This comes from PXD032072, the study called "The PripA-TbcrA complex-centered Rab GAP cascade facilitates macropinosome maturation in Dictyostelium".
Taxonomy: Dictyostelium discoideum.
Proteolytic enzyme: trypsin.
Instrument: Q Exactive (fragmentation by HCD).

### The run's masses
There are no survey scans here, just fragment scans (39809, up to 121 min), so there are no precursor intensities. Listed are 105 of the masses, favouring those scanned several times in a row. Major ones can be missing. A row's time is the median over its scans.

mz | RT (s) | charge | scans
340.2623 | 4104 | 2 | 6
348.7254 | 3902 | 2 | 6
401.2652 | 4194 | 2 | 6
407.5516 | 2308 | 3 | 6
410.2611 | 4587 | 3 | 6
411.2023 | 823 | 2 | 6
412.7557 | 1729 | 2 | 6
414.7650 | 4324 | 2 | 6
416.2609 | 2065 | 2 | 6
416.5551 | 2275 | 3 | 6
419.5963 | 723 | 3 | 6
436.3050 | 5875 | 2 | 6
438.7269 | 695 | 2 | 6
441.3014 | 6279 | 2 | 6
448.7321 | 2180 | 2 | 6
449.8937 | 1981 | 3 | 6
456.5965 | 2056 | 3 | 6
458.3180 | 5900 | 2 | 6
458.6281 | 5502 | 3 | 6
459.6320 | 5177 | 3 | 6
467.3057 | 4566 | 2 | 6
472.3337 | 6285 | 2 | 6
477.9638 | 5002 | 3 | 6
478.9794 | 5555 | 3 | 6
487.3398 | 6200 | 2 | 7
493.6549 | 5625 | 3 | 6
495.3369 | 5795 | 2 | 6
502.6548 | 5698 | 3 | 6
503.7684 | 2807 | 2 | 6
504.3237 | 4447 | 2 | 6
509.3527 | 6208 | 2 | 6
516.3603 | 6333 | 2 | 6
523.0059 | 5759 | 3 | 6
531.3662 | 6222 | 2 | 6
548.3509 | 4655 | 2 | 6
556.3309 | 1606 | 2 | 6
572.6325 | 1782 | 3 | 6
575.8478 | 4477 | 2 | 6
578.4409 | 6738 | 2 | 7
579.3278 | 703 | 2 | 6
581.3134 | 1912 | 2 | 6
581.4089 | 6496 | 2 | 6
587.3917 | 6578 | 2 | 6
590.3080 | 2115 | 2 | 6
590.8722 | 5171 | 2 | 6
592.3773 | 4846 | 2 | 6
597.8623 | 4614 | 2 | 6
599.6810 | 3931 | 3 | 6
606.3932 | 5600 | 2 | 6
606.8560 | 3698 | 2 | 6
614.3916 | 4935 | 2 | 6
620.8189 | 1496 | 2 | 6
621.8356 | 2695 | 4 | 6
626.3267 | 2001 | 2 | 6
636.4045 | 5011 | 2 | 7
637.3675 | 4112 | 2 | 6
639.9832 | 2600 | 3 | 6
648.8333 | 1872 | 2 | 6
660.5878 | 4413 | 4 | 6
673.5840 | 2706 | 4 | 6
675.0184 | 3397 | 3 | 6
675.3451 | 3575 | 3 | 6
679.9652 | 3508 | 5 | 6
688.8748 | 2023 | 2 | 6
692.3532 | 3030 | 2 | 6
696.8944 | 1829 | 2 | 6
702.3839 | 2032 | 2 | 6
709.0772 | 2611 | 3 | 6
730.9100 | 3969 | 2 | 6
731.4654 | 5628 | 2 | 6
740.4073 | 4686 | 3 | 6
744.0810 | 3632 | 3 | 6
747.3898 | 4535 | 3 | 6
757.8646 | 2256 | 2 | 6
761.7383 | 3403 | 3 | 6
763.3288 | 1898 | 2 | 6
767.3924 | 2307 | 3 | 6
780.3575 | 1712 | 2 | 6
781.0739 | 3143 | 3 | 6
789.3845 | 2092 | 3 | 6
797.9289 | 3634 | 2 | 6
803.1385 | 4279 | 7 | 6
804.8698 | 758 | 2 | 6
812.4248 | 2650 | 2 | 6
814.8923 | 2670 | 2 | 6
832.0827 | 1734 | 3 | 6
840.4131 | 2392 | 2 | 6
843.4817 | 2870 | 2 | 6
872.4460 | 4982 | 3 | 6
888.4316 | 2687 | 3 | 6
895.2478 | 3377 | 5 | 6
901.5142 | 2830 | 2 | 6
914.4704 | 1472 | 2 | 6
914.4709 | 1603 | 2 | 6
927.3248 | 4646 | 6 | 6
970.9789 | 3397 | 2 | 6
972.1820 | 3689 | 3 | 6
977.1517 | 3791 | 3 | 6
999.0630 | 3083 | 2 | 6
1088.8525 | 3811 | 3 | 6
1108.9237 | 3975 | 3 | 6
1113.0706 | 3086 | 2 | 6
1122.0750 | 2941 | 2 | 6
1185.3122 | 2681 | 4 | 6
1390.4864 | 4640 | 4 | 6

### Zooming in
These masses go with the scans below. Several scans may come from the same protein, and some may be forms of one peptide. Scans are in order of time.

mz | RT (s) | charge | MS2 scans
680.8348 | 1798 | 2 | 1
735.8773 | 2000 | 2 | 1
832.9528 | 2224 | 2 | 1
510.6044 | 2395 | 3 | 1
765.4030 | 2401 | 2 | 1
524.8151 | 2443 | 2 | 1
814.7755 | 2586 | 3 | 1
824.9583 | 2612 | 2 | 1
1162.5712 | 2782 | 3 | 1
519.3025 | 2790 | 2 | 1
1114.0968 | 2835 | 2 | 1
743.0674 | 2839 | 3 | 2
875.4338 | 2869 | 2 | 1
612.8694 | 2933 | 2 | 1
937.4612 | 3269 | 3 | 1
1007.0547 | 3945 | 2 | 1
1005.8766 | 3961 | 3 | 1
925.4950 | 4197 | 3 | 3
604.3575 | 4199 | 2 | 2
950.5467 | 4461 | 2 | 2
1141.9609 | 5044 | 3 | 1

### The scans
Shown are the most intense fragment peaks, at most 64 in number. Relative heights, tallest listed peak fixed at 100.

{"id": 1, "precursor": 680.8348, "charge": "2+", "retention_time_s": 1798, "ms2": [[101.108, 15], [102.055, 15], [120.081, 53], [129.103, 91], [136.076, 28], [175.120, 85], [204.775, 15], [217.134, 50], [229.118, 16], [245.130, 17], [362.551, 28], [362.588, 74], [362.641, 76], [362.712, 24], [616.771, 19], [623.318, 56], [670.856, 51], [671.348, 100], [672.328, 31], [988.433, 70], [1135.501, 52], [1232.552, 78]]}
Interpretation: KPFSYDVGYER
Est. probability: 0.99
From: Actin-related protein 3 (arpC, P42528)
Marked peaks:
- 175.12: y1
- 1232.55: y10
- 988.43: y8
- 623.32: b5
- 120.08: F immonium
- 1135.50: y9
- 136.08: Y immonium
- 616.77: y10^2
- 101.11: a1
- 102.06: E immonium

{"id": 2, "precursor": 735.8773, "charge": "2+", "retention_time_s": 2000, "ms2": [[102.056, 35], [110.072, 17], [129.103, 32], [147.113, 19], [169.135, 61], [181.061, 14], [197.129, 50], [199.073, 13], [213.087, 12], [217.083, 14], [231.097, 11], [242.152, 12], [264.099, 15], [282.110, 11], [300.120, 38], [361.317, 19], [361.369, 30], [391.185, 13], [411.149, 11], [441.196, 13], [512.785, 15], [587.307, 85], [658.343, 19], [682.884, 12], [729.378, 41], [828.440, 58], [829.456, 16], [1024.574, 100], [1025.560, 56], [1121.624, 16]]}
Interpretation: ESTEPVVAAPVEDK
Est. probability: 0.99
From: Uncharacterized protein DDB_G0288133 (DDB_G0288133, Q54JD4)
Marked peaks:
- 1024.57: y10
- 587.31: y5
- 169.14: internal PV-28
- 828.44: y8
- 197.13: internal PV
- 729.38: y7
- 300.12: b3-18
- 102.06: a1
- 129.10: y1-18
- 658.34: y6
- 147.11: y1
- 512.79: y10^2
- 217.08: b2
- 199.07: b2-18
- 391.19: y3
- 441.20: internal PVED
- 213.09: internal TE-18
- 242.15: internal VAA
- 231.10: internal TE

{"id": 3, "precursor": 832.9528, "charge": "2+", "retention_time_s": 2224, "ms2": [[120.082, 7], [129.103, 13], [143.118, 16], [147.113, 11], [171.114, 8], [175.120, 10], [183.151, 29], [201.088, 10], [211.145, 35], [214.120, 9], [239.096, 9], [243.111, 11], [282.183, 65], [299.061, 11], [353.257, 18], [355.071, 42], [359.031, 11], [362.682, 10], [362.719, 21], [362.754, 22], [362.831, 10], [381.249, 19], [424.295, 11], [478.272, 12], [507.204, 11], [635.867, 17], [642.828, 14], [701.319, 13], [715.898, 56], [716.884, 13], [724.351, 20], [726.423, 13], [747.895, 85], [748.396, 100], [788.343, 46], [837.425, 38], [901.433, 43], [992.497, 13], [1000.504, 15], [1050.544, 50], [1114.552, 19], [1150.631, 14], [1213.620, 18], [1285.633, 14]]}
Interpretation: AVPLAVNVISHNM[Oxidation]QR
Est. probability: 0.99
From: Actin-related protein 3 (arpC, P42528)
Marked peaks:
- 748.40: y13^2 iso1
- 747.90: y13^2
- 282.18: internal PLA
- 715.90: y13-64^2
- 1050.54: y9-64
- 788.34: y6
- 901.43: y7
- 724.35: y6-64
- 381.25: b4
- 1114.55: y9
- 353.26: a4
- 1213.62: y10
- 143.12: a2
- 1000.50: y8
- 642.83: y11^2
- 701.32: y5
- 175.12: y1
- 171.11: b2

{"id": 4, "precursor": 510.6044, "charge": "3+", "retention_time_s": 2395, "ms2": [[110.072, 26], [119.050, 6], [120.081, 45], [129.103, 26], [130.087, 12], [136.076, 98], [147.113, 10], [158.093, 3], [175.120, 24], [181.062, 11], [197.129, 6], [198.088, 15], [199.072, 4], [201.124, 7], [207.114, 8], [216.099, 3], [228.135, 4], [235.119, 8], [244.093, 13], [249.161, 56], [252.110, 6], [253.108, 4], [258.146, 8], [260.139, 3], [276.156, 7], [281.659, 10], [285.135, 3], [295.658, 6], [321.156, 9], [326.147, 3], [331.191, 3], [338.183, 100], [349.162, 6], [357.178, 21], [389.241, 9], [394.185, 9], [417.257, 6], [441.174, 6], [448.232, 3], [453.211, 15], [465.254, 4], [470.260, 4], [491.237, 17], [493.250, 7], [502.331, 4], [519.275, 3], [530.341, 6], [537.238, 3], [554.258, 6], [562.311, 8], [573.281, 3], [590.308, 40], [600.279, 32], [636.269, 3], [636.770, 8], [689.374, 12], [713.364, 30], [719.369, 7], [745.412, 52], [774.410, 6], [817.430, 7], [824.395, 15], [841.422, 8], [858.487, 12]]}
Interpretation: VPHNAAVQIFDYR
Est. probability: 0.99
From: Major vault protein beta (mvpB, P54659)
Marked peaks:
- 338.18: y2
- 136.08: Y immonium
- 120.08: F immonium
- 590.31: b6
- 600.28: y4
- 713.36: y5
- 110.07: H immonium
- 175.12: y1
- 491.24: internal PHNAA
- 453.21: y3
- 824.40: y6-17
- 689.37: b7
- 321.16: y2-17
- 394.19: internal HNAA
- 841.42: y6
- 562.31: a6
- 235.12: internal PH
- 817.43: b8
- 197.13: b2
- 295.66: b6^2
- 349.16: internal PHN
- 252.11: internal HN
- 228.14: internal VQ
- 158.09: y1-17
- 448.23: b4
- 573.28: b6-17
- 260.14: b5^2

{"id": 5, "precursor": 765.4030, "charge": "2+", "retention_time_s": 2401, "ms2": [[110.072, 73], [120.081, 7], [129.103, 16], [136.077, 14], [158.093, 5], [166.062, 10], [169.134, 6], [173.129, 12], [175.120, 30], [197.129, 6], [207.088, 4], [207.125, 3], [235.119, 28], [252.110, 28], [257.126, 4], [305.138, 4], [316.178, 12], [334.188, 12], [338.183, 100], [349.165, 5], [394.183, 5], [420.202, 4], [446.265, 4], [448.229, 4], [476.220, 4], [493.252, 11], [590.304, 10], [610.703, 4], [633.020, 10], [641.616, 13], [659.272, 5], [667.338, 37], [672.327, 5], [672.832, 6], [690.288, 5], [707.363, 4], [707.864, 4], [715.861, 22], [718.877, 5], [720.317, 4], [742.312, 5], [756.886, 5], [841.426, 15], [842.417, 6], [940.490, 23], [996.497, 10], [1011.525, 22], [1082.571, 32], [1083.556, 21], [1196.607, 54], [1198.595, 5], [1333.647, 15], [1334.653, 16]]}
Same neutral mass as scan 4, at another charge and at about the same time. Recurring here: that scan's b2, b4, b6, y1, y2 and y6.
Interpretation: VPHNAAVQIFDYR
Est. probability: 0.99
From: Major vault protein beta (mvpB, P54659)
Marked peaks:
- 338.18: y2
- 110.07: H immonium
- 1196.61: y10
- 667.34: y11^2
- 1082.57: y9
- 175.12: y1
- 252.11: internal HN
- 235.12: internal PH
- 940.49: y7
- 715.86: y12^2
- 1011.53: y8
- 1334.65: y11 iso1
- 841.43: y6
- 1333.65: y11
- 136.08: Y immonium
- 316.18: b3-18
- 334.19: b3
- 590.30: b6
- 120.08: F immonium
- 169.13: a2
- 197.13: b2
- 158.09: y1-17
- 394.18: internal HNAA
- 349.17: internal PHN
- 756.89: precursor-17^2
- 257.13: internal NAA
- 420.20: internal PHNA
- 448.23: b4
- 207.13: internal PH-28

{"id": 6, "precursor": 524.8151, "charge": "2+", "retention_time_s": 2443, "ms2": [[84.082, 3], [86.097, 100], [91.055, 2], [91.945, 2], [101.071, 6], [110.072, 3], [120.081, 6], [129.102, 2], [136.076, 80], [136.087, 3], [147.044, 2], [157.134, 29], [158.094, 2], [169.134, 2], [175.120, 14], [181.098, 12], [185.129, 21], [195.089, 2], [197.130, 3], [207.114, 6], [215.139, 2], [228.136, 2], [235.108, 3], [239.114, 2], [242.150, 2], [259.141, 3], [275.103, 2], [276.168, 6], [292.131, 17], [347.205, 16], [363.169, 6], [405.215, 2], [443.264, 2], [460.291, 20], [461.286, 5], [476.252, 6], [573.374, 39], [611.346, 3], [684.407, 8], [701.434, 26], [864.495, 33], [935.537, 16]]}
Interpretation: IAYQLLATR
Est. probability: 0.99
From: Major vault protein beta (mvpB, P54659)
Marked peaks:
- 86.10: L/I immonium
- 136.08: Y immonium
- 573.37: y5
- 864.50: y7
- 157.13: a2
- 701.43: y6
- 185.13: b2
- 460.29: y4
- 292.13: internal YQ
- 935.54: y8
- 347.21: y3
- 175.12: y1
- 684.41: b6-18
- 101.07: Q immonium
- 476.25: b4
- 207.11: internal AY-28
- 363.17: internal AYQ
- 276.17: y2
- 235.11: internal AY
- 259.14: y2-17
- 158.09: y1-17
- 405.22: internal YQL
- 443.26: y4-17
- 242.15: internal QL

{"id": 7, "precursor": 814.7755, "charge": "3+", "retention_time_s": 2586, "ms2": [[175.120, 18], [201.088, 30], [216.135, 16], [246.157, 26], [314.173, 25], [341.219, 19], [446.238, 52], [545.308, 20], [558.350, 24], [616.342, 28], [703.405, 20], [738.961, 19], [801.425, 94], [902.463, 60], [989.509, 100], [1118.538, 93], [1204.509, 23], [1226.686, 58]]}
Interpretation: SKLVQLQAQSAAVESTGQAVAEAR
Est. probability: 0.90
From: Major vault protein beta (mvpB, P54659)
Marked peaks:
- 989.51: y10
- 801.43: y8
- 1118.54: y11
- 902.46: y9
- 446.24: y4
- 201.09: internal AE
- 616.34: y6
- 246.16: y2
- 545.31: y5
- 341.22: internal LVQ
- 175.12: y1
- 216.14: b2

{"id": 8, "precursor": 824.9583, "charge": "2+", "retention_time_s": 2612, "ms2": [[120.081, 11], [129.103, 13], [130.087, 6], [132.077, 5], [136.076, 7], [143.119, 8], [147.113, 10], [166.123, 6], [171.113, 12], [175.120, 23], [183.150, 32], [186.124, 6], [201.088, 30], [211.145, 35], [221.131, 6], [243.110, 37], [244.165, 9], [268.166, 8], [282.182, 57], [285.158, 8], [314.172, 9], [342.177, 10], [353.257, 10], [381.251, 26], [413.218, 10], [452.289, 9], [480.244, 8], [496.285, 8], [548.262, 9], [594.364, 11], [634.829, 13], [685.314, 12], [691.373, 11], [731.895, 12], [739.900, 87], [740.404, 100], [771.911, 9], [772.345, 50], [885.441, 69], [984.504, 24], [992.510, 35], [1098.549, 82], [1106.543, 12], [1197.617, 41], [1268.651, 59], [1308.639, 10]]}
Compared with scan 3, the neutral mass is about 15.99 Da lighter. Shared peaks include scan 3's b2, b4 and y1. Moved by the same mass: scan 3's y5 to 685.31, y6 to 772.35, y7 to 885.44, y8 to 984.50, y9 to 1098.55.
Interpretation: AVPLAVNVISHNMQR
Est. probability: 0.99
From: Actin-related protein 3 (arpC, P42528)
Marked peaks:
- 740.40: y13^2 iso1
- 739.90: y13^2
- 1098.55: y9
- 885.44: y7
- 1268.65: y11
- 282.18: internal PLA
- 772.35: y6
- 1197.62: y10
- 211.15: internal PL
- 183.15: internal PL-28
- 381.25: b4
- 984.50: y8
- 175.12: y1
- 634.83: y11^2
- 685.31: y5
- 171.11: b2
- 691.37: y12^2
- 594.36: internal PLAVNV
- 353.26: a4
- 452.29: b5
- 548.26: y4
- 285.16: internal AVN
- 143.12: a2
- 268.17: b3

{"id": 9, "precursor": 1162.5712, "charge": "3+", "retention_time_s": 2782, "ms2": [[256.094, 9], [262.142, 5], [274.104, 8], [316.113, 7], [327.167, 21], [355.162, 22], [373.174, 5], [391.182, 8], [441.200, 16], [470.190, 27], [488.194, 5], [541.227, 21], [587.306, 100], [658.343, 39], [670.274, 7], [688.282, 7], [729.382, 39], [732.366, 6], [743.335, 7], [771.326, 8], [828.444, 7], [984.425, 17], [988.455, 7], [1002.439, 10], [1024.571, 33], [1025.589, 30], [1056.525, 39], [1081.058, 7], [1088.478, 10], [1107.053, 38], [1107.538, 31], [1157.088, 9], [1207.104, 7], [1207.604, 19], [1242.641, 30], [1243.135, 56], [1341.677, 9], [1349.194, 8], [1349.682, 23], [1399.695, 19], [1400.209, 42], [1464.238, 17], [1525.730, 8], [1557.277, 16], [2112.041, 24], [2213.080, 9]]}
Compared with scan 2, the neutral mass is about 2014.95 Da heavier. Shared peaks include that scan's y3, y5, y6, y7, y8 and y10.
Interpretation: EGSVDAETNVATVTPTEGEKESTEPVVAAPVEDK
Est. probability: 0.99
From: Uncharacterized protein DDB_G0288133 (DDB_G0288133, Q54JD4)
Marked peaks:
- 587.31: y5
- 1243.14: y24^2 iso1
- 1056.53: y20^2
- 658.34: y6
- 729.38: y7
- 1107.05: y21^2
- 1024.57: y10
- 1242.64: y24^2
- 470.19: b5-18
- 2112.04: y20
- 355.16: b4-18
- 541.23: b6-18
- 1207.60: y23^2 iso1
- 1399.70: y27^2
- 984.43: b10-18
- 1464.24: y28^2
- 441.20: internal PVED
- 1557.28: y30^2
- 1002.44: b10
- 1341.68: y13
- 256.09: b3-18
- 2213.08: y21
- 771.33: b8-18
- 391.18: y3
- 1349.19: y26^2
- 274.10: b3
- 828.44: y8
- 1207.10: y23^2
- 316.11: internal DAE
- 688.28: b7
- 670.27: b7-18
- 488.19: b5
- 373.17: b4
- 262.14: y2

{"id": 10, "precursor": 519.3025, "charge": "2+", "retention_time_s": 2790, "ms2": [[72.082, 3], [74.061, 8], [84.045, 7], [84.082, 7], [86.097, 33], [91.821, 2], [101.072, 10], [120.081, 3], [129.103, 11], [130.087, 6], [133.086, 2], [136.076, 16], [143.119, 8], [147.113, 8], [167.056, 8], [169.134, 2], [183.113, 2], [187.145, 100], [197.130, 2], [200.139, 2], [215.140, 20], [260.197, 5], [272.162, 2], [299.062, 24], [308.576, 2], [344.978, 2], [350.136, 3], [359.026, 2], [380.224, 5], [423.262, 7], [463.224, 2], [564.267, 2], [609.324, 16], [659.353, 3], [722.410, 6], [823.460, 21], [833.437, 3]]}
Interpretation: TLTLGEYLK
Est. probability: 0.99
From: Uncharacterized protein DDB_G0288133 (DDB_G0288133, Q54JD4)
Marked peaks:
- 187.15: a2
- 86.10: L/I immonium
- 823.46: y7
- 215.14: b2
- 609.32: y5
- 136.08: Y immonium
- 129.10: y1-18
- 147.11: y1
- 74.06: a1
- 84.05: E-18 immonium
- 423.26: y3
- 84.08: K-17 immonium
- 130.09: y1-17
- 722.41: y6
- 260.20: y2
- 350.14: internal GEY
- 272.16: internal TLG
- 197.13: b2-18

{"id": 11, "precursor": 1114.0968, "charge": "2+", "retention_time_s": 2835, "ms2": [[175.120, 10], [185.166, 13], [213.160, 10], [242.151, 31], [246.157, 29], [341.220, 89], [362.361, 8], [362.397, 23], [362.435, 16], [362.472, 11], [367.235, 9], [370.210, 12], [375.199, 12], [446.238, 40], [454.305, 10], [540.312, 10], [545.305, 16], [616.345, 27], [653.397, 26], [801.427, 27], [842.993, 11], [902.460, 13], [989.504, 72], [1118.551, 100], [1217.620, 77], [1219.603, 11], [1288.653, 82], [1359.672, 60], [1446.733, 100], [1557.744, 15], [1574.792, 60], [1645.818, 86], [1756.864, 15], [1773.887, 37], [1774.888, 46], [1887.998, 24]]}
Relative to scan 7, the neutral mass is about 215.13 Da lighter. Recurring here: that scan's y2, y4, y5, y6, y8, y9, y10 and y11.
Interpretation: LVQLQAQSAAVESTGQAVAEAR
Est. probability: 0.99
From: Major vault protein beta (mvpB, P54659)
Marked peaks:
- 1118.55: y11
- 1446.73: y15
- 341.22: b3
- 1645.82: y17
- 1288.65: y13
- 1217.62: y12
- 989.50: y10
- 1359.67: y14
- 1574.79: y16
- 1774.89: y18 iso1
- 446.24: y4
- 1773.89: y18
- 242.15: internal QL
- 246.16: y2
- 801.43: y8
- 616.35: y6
- 653.40: b6
- 545.31: y5
- 1557.74: y16-17
- 1756.86: y18-17
- 902.46: y9
- 185.17: a2
- 370.21: internal QLQ
- 375.20: y3
- 454.31: b4
- 175.12: y1
- 213.16: b2

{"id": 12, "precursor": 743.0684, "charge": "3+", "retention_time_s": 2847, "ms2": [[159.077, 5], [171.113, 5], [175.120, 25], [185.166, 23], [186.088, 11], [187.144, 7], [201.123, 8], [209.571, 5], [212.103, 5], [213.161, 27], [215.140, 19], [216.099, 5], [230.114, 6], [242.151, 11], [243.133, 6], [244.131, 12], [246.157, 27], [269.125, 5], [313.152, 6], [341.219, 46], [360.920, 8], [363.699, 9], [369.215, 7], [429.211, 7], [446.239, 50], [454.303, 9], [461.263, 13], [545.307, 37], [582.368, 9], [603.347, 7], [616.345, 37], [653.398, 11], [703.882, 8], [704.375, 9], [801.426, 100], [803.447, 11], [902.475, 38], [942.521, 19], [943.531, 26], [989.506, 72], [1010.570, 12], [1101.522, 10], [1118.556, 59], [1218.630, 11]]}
The same neutral mass as scan 11, in a different charge state and at about the same time. Shared peaks include that scan's y2, y4, y5, y6, y8, y9, y10 and y11.
Interpretation: LVQLQAQSAAVESTGQAVAEAR
Est. probability: 0.99
From: Major vault protein beta (mvpB, P54659)
Marked peaks:
- 801.43: y8
- 989.51: y10
- 1118.56: y11
- 446.24: y4
- 341.22: b3
- 902.48: y9
- 616.35: y6
- 545.31: y5
- 246.16: y2
- 213.16: b2
- 175.12: y1
- 185.17: a2
- 1010.57: b10
- 242.15: internal QL
- 653.40: b6
- 186.09: internal GQ
- 1101.52: y11-17
- 363.70: y7-18^2
- 582.37: b5
- 454.30: b4
- 429.21: y4-17
- 230.11: internal SAA
- 216.10: internal QS
- 212.10: internal SAA-18
- 159.08: internal SA
- 171.11: internal AV

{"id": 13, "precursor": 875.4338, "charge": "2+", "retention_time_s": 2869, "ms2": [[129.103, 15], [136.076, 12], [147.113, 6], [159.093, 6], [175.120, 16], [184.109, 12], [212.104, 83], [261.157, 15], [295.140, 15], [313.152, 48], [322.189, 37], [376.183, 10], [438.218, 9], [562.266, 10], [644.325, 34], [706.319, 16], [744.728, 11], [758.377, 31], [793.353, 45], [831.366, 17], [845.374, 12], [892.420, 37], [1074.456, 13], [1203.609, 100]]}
Interpretation: FSPNTPTIVSGSWDNK
Est. probability: 0.99
From: Small ribosomal subunit protein RACK1 (gpbB, P46800)
Marked peaks:
- 1203.61: y11
- 212.10: internal PN
- 313.15: internal PNT
- 793.35: y7
- 892.42: y8
- 644.33: y12-17^2
- 758.38: y14^2
- 706.32: y6
- 129.10: y1-18
- 295.14: internal PNT-18
- 261.16: y2
- 184.11: internal PN-28
- 376.18: y3
- 562.27: y4
- 159.09: W immonium
- 147.11: y1

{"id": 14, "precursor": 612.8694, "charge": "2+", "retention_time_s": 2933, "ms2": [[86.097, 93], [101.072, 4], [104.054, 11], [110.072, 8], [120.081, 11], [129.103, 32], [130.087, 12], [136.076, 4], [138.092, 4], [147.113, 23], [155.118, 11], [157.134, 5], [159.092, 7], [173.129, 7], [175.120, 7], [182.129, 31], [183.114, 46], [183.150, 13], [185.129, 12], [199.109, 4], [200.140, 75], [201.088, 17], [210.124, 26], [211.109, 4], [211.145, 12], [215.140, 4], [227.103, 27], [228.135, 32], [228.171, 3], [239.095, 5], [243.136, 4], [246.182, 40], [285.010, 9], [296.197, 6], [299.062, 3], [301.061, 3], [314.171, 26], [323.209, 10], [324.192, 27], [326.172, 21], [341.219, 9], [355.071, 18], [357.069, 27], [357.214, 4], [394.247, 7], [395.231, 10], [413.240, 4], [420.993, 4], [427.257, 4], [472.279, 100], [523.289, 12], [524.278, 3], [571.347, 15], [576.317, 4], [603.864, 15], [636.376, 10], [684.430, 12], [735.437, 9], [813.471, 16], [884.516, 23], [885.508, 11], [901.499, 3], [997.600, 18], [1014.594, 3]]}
Interpretation: QVLAEIVPEVK
Est. probability: 0.99
From: Small ribosomal subunit protein RACK1 (gpbB, P46800)
Marked peaks:
- 472.28: y4
- 86.10: L/I immonium
- 200.14: a2
- 246.18: y2
- 228.14: b2
- 129.10: y1-18
- 324.19: b3-17
- 227.10: internal PE
- 210.12: b2-18
- 314.17: internal LAE
- 884.52: y8
- 147.11: y1
- 326.17: internal VPE
- 997.60: y9
- 201.09: internal AE
- 813.47: y7
- 603.86: precursor-18^2
- 571.35: y5
- 185.13: internal LA
- 684.43: y6
- 523.29: b5-18
- 130.09: y1-17
- 323.21: b3-18
- 395.23: b4-17
- 636.38: b6-18
- 341.22: b3
- 735.44: b7-18
- 394.25: b4-18
- 157.13: internal LA-28
- 215.14: internal EI-28
- 427.26: internal LAEI
- 199.11: internal PE-28
- 211.11: b2-17
- 413.24: internal VLAE
- 101.07: a1
- 243.14: internal EI
- 357.21: y3-18
- 524.28: b5-17
- 228.17: y2-18

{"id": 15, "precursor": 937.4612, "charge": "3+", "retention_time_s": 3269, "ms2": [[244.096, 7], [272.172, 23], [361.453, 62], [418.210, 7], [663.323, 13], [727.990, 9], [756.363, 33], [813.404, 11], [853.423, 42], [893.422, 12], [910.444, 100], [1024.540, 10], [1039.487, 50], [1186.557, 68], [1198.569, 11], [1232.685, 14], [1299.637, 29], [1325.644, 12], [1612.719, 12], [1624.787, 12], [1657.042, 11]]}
Interpretation: ADKTTVSHIAGDEWLFEGPGTYYPR
Est. probability: 0.90
From: Major vault protein beta (mvpB, P54659)
Marked peaks:
- 910.44: y8
- 1186.56: y10
- 1039.49: y9
- 853.42: y7
- 756.36: y6
- 1299.64: y11
- 272.17: y2
- 663.32: b13^2
- 893.42: y8-17
- 1325.64: b13
- 1624.79: b15
- 1024.54: b10
- 418.21: y3-17
- 244.10: internal AGD

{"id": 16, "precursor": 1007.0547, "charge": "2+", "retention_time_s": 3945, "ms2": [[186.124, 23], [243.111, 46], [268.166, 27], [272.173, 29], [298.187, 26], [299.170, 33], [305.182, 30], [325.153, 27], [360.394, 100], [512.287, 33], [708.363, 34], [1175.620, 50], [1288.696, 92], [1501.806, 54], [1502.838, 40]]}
Interpretation: GIQNVNVLSEDEALLLSAK
Est. probability: 0.90
From: Major vault protein beta (mvpB, P54659)
Marked peaks:
- 1288.70: y12
- 1501.81: y14
- 1175.62: y11
- 243.11: internal QN
- 708.36: b7-17
- 299.17: b3
- 512.29: b5
- 305.18: y3

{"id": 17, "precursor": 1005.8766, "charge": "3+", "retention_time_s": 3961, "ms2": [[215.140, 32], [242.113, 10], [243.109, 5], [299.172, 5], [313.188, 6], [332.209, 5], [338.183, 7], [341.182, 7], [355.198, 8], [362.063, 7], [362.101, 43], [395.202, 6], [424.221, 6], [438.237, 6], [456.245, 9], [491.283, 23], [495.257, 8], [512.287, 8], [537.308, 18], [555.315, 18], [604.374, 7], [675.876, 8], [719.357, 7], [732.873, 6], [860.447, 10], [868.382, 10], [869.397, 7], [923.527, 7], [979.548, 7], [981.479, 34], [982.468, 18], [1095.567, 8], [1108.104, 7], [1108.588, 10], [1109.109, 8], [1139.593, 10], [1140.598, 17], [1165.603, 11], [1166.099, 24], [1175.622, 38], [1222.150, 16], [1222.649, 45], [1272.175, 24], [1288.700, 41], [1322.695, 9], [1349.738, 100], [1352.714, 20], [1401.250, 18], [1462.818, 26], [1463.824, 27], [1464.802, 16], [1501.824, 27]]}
Interpretation: TLTGTVIDSGDGVTHVIPISEGYVIGSSIK
Est. probability: 0.90
From: Actin-related protein 3 (arpC, P42528)
Marked peaks:
- 1349.74: y13
- 1222.65: y24^2 iso1
- 215.14: b2
- 1463.82: y14 iso1
- 1462.82: y14
- 1166.10: y23^2 iso1
- 491.28: y5
- 555.32: b6-18
- 1401.25: y28^2
- 1222.15: y24^2
- 1165.60: y23^2
- 1139.59: y11
- 456.25: b5-18
- 355.20: b4-18
- 338.18: internal VTH
- 1108.10: y22^2
- 923.53: y9
- 604.37: y6

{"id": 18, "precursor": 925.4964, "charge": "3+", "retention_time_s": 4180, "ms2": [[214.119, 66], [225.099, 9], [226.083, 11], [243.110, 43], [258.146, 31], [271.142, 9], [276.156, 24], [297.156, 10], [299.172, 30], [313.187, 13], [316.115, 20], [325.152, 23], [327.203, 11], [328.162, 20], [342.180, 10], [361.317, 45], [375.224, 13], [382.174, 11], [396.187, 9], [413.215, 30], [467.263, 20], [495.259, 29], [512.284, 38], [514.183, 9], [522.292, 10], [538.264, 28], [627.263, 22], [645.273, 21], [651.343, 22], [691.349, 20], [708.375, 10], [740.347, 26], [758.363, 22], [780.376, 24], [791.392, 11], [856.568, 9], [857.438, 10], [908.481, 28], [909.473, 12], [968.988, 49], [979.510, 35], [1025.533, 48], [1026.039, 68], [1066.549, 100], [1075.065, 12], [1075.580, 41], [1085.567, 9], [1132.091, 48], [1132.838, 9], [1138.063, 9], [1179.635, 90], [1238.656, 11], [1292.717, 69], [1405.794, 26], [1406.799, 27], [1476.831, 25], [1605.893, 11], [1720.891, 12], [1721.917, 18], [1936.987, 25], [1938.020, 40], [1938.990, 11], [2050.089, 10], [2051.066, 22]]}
Relative to scan 16, this peptide measures about 761.37 Da heavier. Shared peaks include that scan's b3 and b5. Shifted by that mass: scan 16's y3 to 1066.55 (y9 here), y11 to 1936.99 (y17 here), y12 to 2050.09 (y18 here).
Interpretation: GIQNVNVLSEDEALLLSAKEEFVEK
Est. probability: 0.99
From: Major vault protein beta (mvpB, P54659)
Marked peaks:
- 1066.55: y9
- 1179.64: y10
- 1292.72: y11
- 1026.04: y18^2 iso1
- 214.12: internal NV
- 968.99: y17^2
- 1132.09: y20^2
- 1025.53: y18^2
- 243.11: internal QN
- 512.28: b5
- 979.51: y8
- 258.15: y2-18
- 299.17: b3
- 413.22: b4
- 495.26: b5-17
- 908.48: y7
- 1406.80: y12 iso1
- 1405.79: y12
- 1476.83: y13
- 1936.99: y17
- 780.38: y6
- 276.16: y2
- 651.34: y5
- 316.12: internal DEA
- 328.16: internal NVN
- 375.22: y3
- 313.19: internal VNV
- 1720.89: y15
- 1075.07: y19^2
- 1605.89: y14
- 1238.66: y22^2
- 382.17: y6-17^2
- 327.20: internal NVL
- 708.38: b7-17
- 342.18: internal QNV
- 2050.09: y18
- 522.29: y4
- 396.19: b4-17

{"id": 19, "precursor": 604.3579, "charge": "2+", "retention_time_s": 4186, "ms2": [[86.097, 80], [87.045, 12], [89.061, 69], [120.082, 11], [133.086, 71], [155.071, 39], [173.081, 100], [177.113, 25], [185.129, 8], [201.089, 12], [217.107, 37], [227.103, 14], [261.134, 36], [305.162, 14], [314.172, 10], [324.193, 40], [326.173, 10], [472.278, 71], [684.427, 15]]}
Against scan 14, the neutral mass is about 17.02 Da lighter. The peaks in common include that scan's y4 and y6. Shifted by that mass: scan 14's b3 to 324.19.
Interpretation: [Gln->pyro-Glu]-QVLAEIVPEVK
Est. probability: 0.90
From: Small ribosomal subunit protein RACK1 (gpbB, P46800)
Marked peaks:
- 86.10: L/I immonium
- 472.28: y4
- 324.19: b3
- 684.43: y6
- 314.17: internal LAE
- 326.17: internal VPE

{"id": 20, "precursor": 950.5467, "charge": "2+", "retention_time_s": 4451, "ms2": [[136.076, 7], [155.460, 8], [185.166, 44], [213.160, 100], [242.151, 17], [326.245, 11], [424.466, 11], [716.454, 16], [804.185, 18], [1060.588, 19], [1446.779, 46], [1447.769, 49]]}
Interpretation: IVLQGTDLTQDILETIK
Est. probability: 0.90
From: Probable copper chaperone for superoxide dismutase (ccs, Q54F73)
Marked peaks:
- 213.16: b2
- 1446.78: y13
- 185.17: a2
- 1060.59: y9
- 242.15: internal LQ
- 716.45: y6
- 326.25: b3

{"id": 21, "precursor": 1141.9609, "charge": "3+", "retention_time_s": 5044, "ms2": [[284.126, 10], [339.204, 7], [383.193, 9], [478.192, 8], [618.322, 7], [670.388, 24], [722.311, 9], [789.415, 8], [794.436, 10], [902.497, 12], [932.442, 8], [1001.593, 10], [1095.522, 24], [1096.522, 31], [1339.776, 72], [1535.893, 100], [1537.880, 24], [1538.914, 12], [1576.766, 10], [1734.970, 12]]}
Interpretation: FSQDPFPLYPGEVVIAQPVPLQVIQTNSALR
Est. probability: 0.90
From: Major vault protein beta (mvpB, P54659)
Marked peaks:
- 1535.89: y14
- 1339.78: y12
- 1096.52: b9 iso1
- 670.39: y12^2
- 1095.52: b9
- 1734.97: y16
- 902.50: y8
- 1001.59: y9
- 1576.77: b14
- 284.13: internal PGE
- 722.31: b6
- 383.19: internal PGEV
- 932.44: b8
- 789.42: y7
- 478.19: b4
- 339.20: internal PLQ

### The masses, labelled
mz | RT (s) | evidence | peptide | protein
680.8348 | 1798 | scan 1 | KPFSYDVGYER | arpC
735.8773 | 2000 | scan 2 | ESTEPVVAAPVEDK | DDB_G0288133
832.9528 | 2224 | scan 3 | AVPLAVNVISHNM[Oxidation]QR | arpC
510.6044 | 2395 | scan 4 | VPHNAAVQIFDYR | mvpB
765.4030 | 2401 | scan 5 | VPHNAAVQIFDYR | mvpB
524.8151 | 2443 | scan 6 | IAYQLLATR | mvpB
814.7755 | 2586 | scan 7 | SKLVQLQAQSAAVESTGQAVAEAR | mvpB
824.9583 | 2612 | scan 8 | AVPLAVNVISHNMQR | arpC
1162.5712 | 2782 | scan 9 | EGSVDAETNVATVTPTEGEKESTEPVVAAPVEDK | DDB_G0288133
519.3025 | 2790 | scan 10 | TLTLGEYLK | DDB_G0288133
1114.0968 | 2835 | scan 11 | LVQLQAQSAAVESTGQAVAEAR | mvpB
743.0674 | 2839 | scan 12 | LVQLQAQSAAVESTGQAVAEAR | mvpB
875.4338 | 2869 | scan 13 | FSPNTPTIVSGSWDNK | gpbB
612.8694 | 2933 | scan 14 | QVLAEIVPEVK | gpbB
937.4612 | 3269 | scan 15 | ADKTTVSHIAGDEWLFEGPGTYYPR | mvpB
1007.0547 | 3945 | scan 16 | GIQNVNVLSEDEALLLSAK | mvpB
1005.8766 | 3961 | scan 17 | TLTGTVIDSGDGVTHVIPISEGYVIGSSIK | arpC
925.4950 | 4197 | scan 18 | GIQNVNVLSEDEALLLSAKEEFVEK | mvpB
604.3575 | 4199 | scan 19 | [Gln->pyro-Glu]-QVLAEIVPEVK | gpbB
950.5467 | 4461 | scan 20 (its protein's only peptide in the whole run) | IVLQGTDLTQDILETIK | ccs (rests on one peptide)
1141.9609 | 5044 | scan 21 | FSQDPFPLYPGEVVIAQPVPLQVIQTNSALR | mvpB

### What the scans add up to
- Scans 1, 3, 8 and 17: 3 peptides of Actin-related protein 3 (arpC, P42528). These scans cover residues 162-191, 265-275 and 360-374 of its 418 residues.
- Scans 2, 9 and 10: 3 peptides of Uncharacterized protein DDB_G0288133 (DDB_G0288133, Q54JD4). These scans cover residues 130-172 of its 265 residues.
- Scans 4, 5, 6, 7, 11, 12, 15, 16, 18 and 21: 8 peptides of Major vault protein beta (mvpB, P54659). These scans cover residues 96-126, 138-162, 233-241, 328-352, 463-475 and 690-713 of its 846 residues.
- Scans 13, 14 and 19: 2 peptides of Small ribosomal subunit protein RACK1 (gpbB, P46800). These scans cover residues 164-179 and 271-281 of its 329 residues.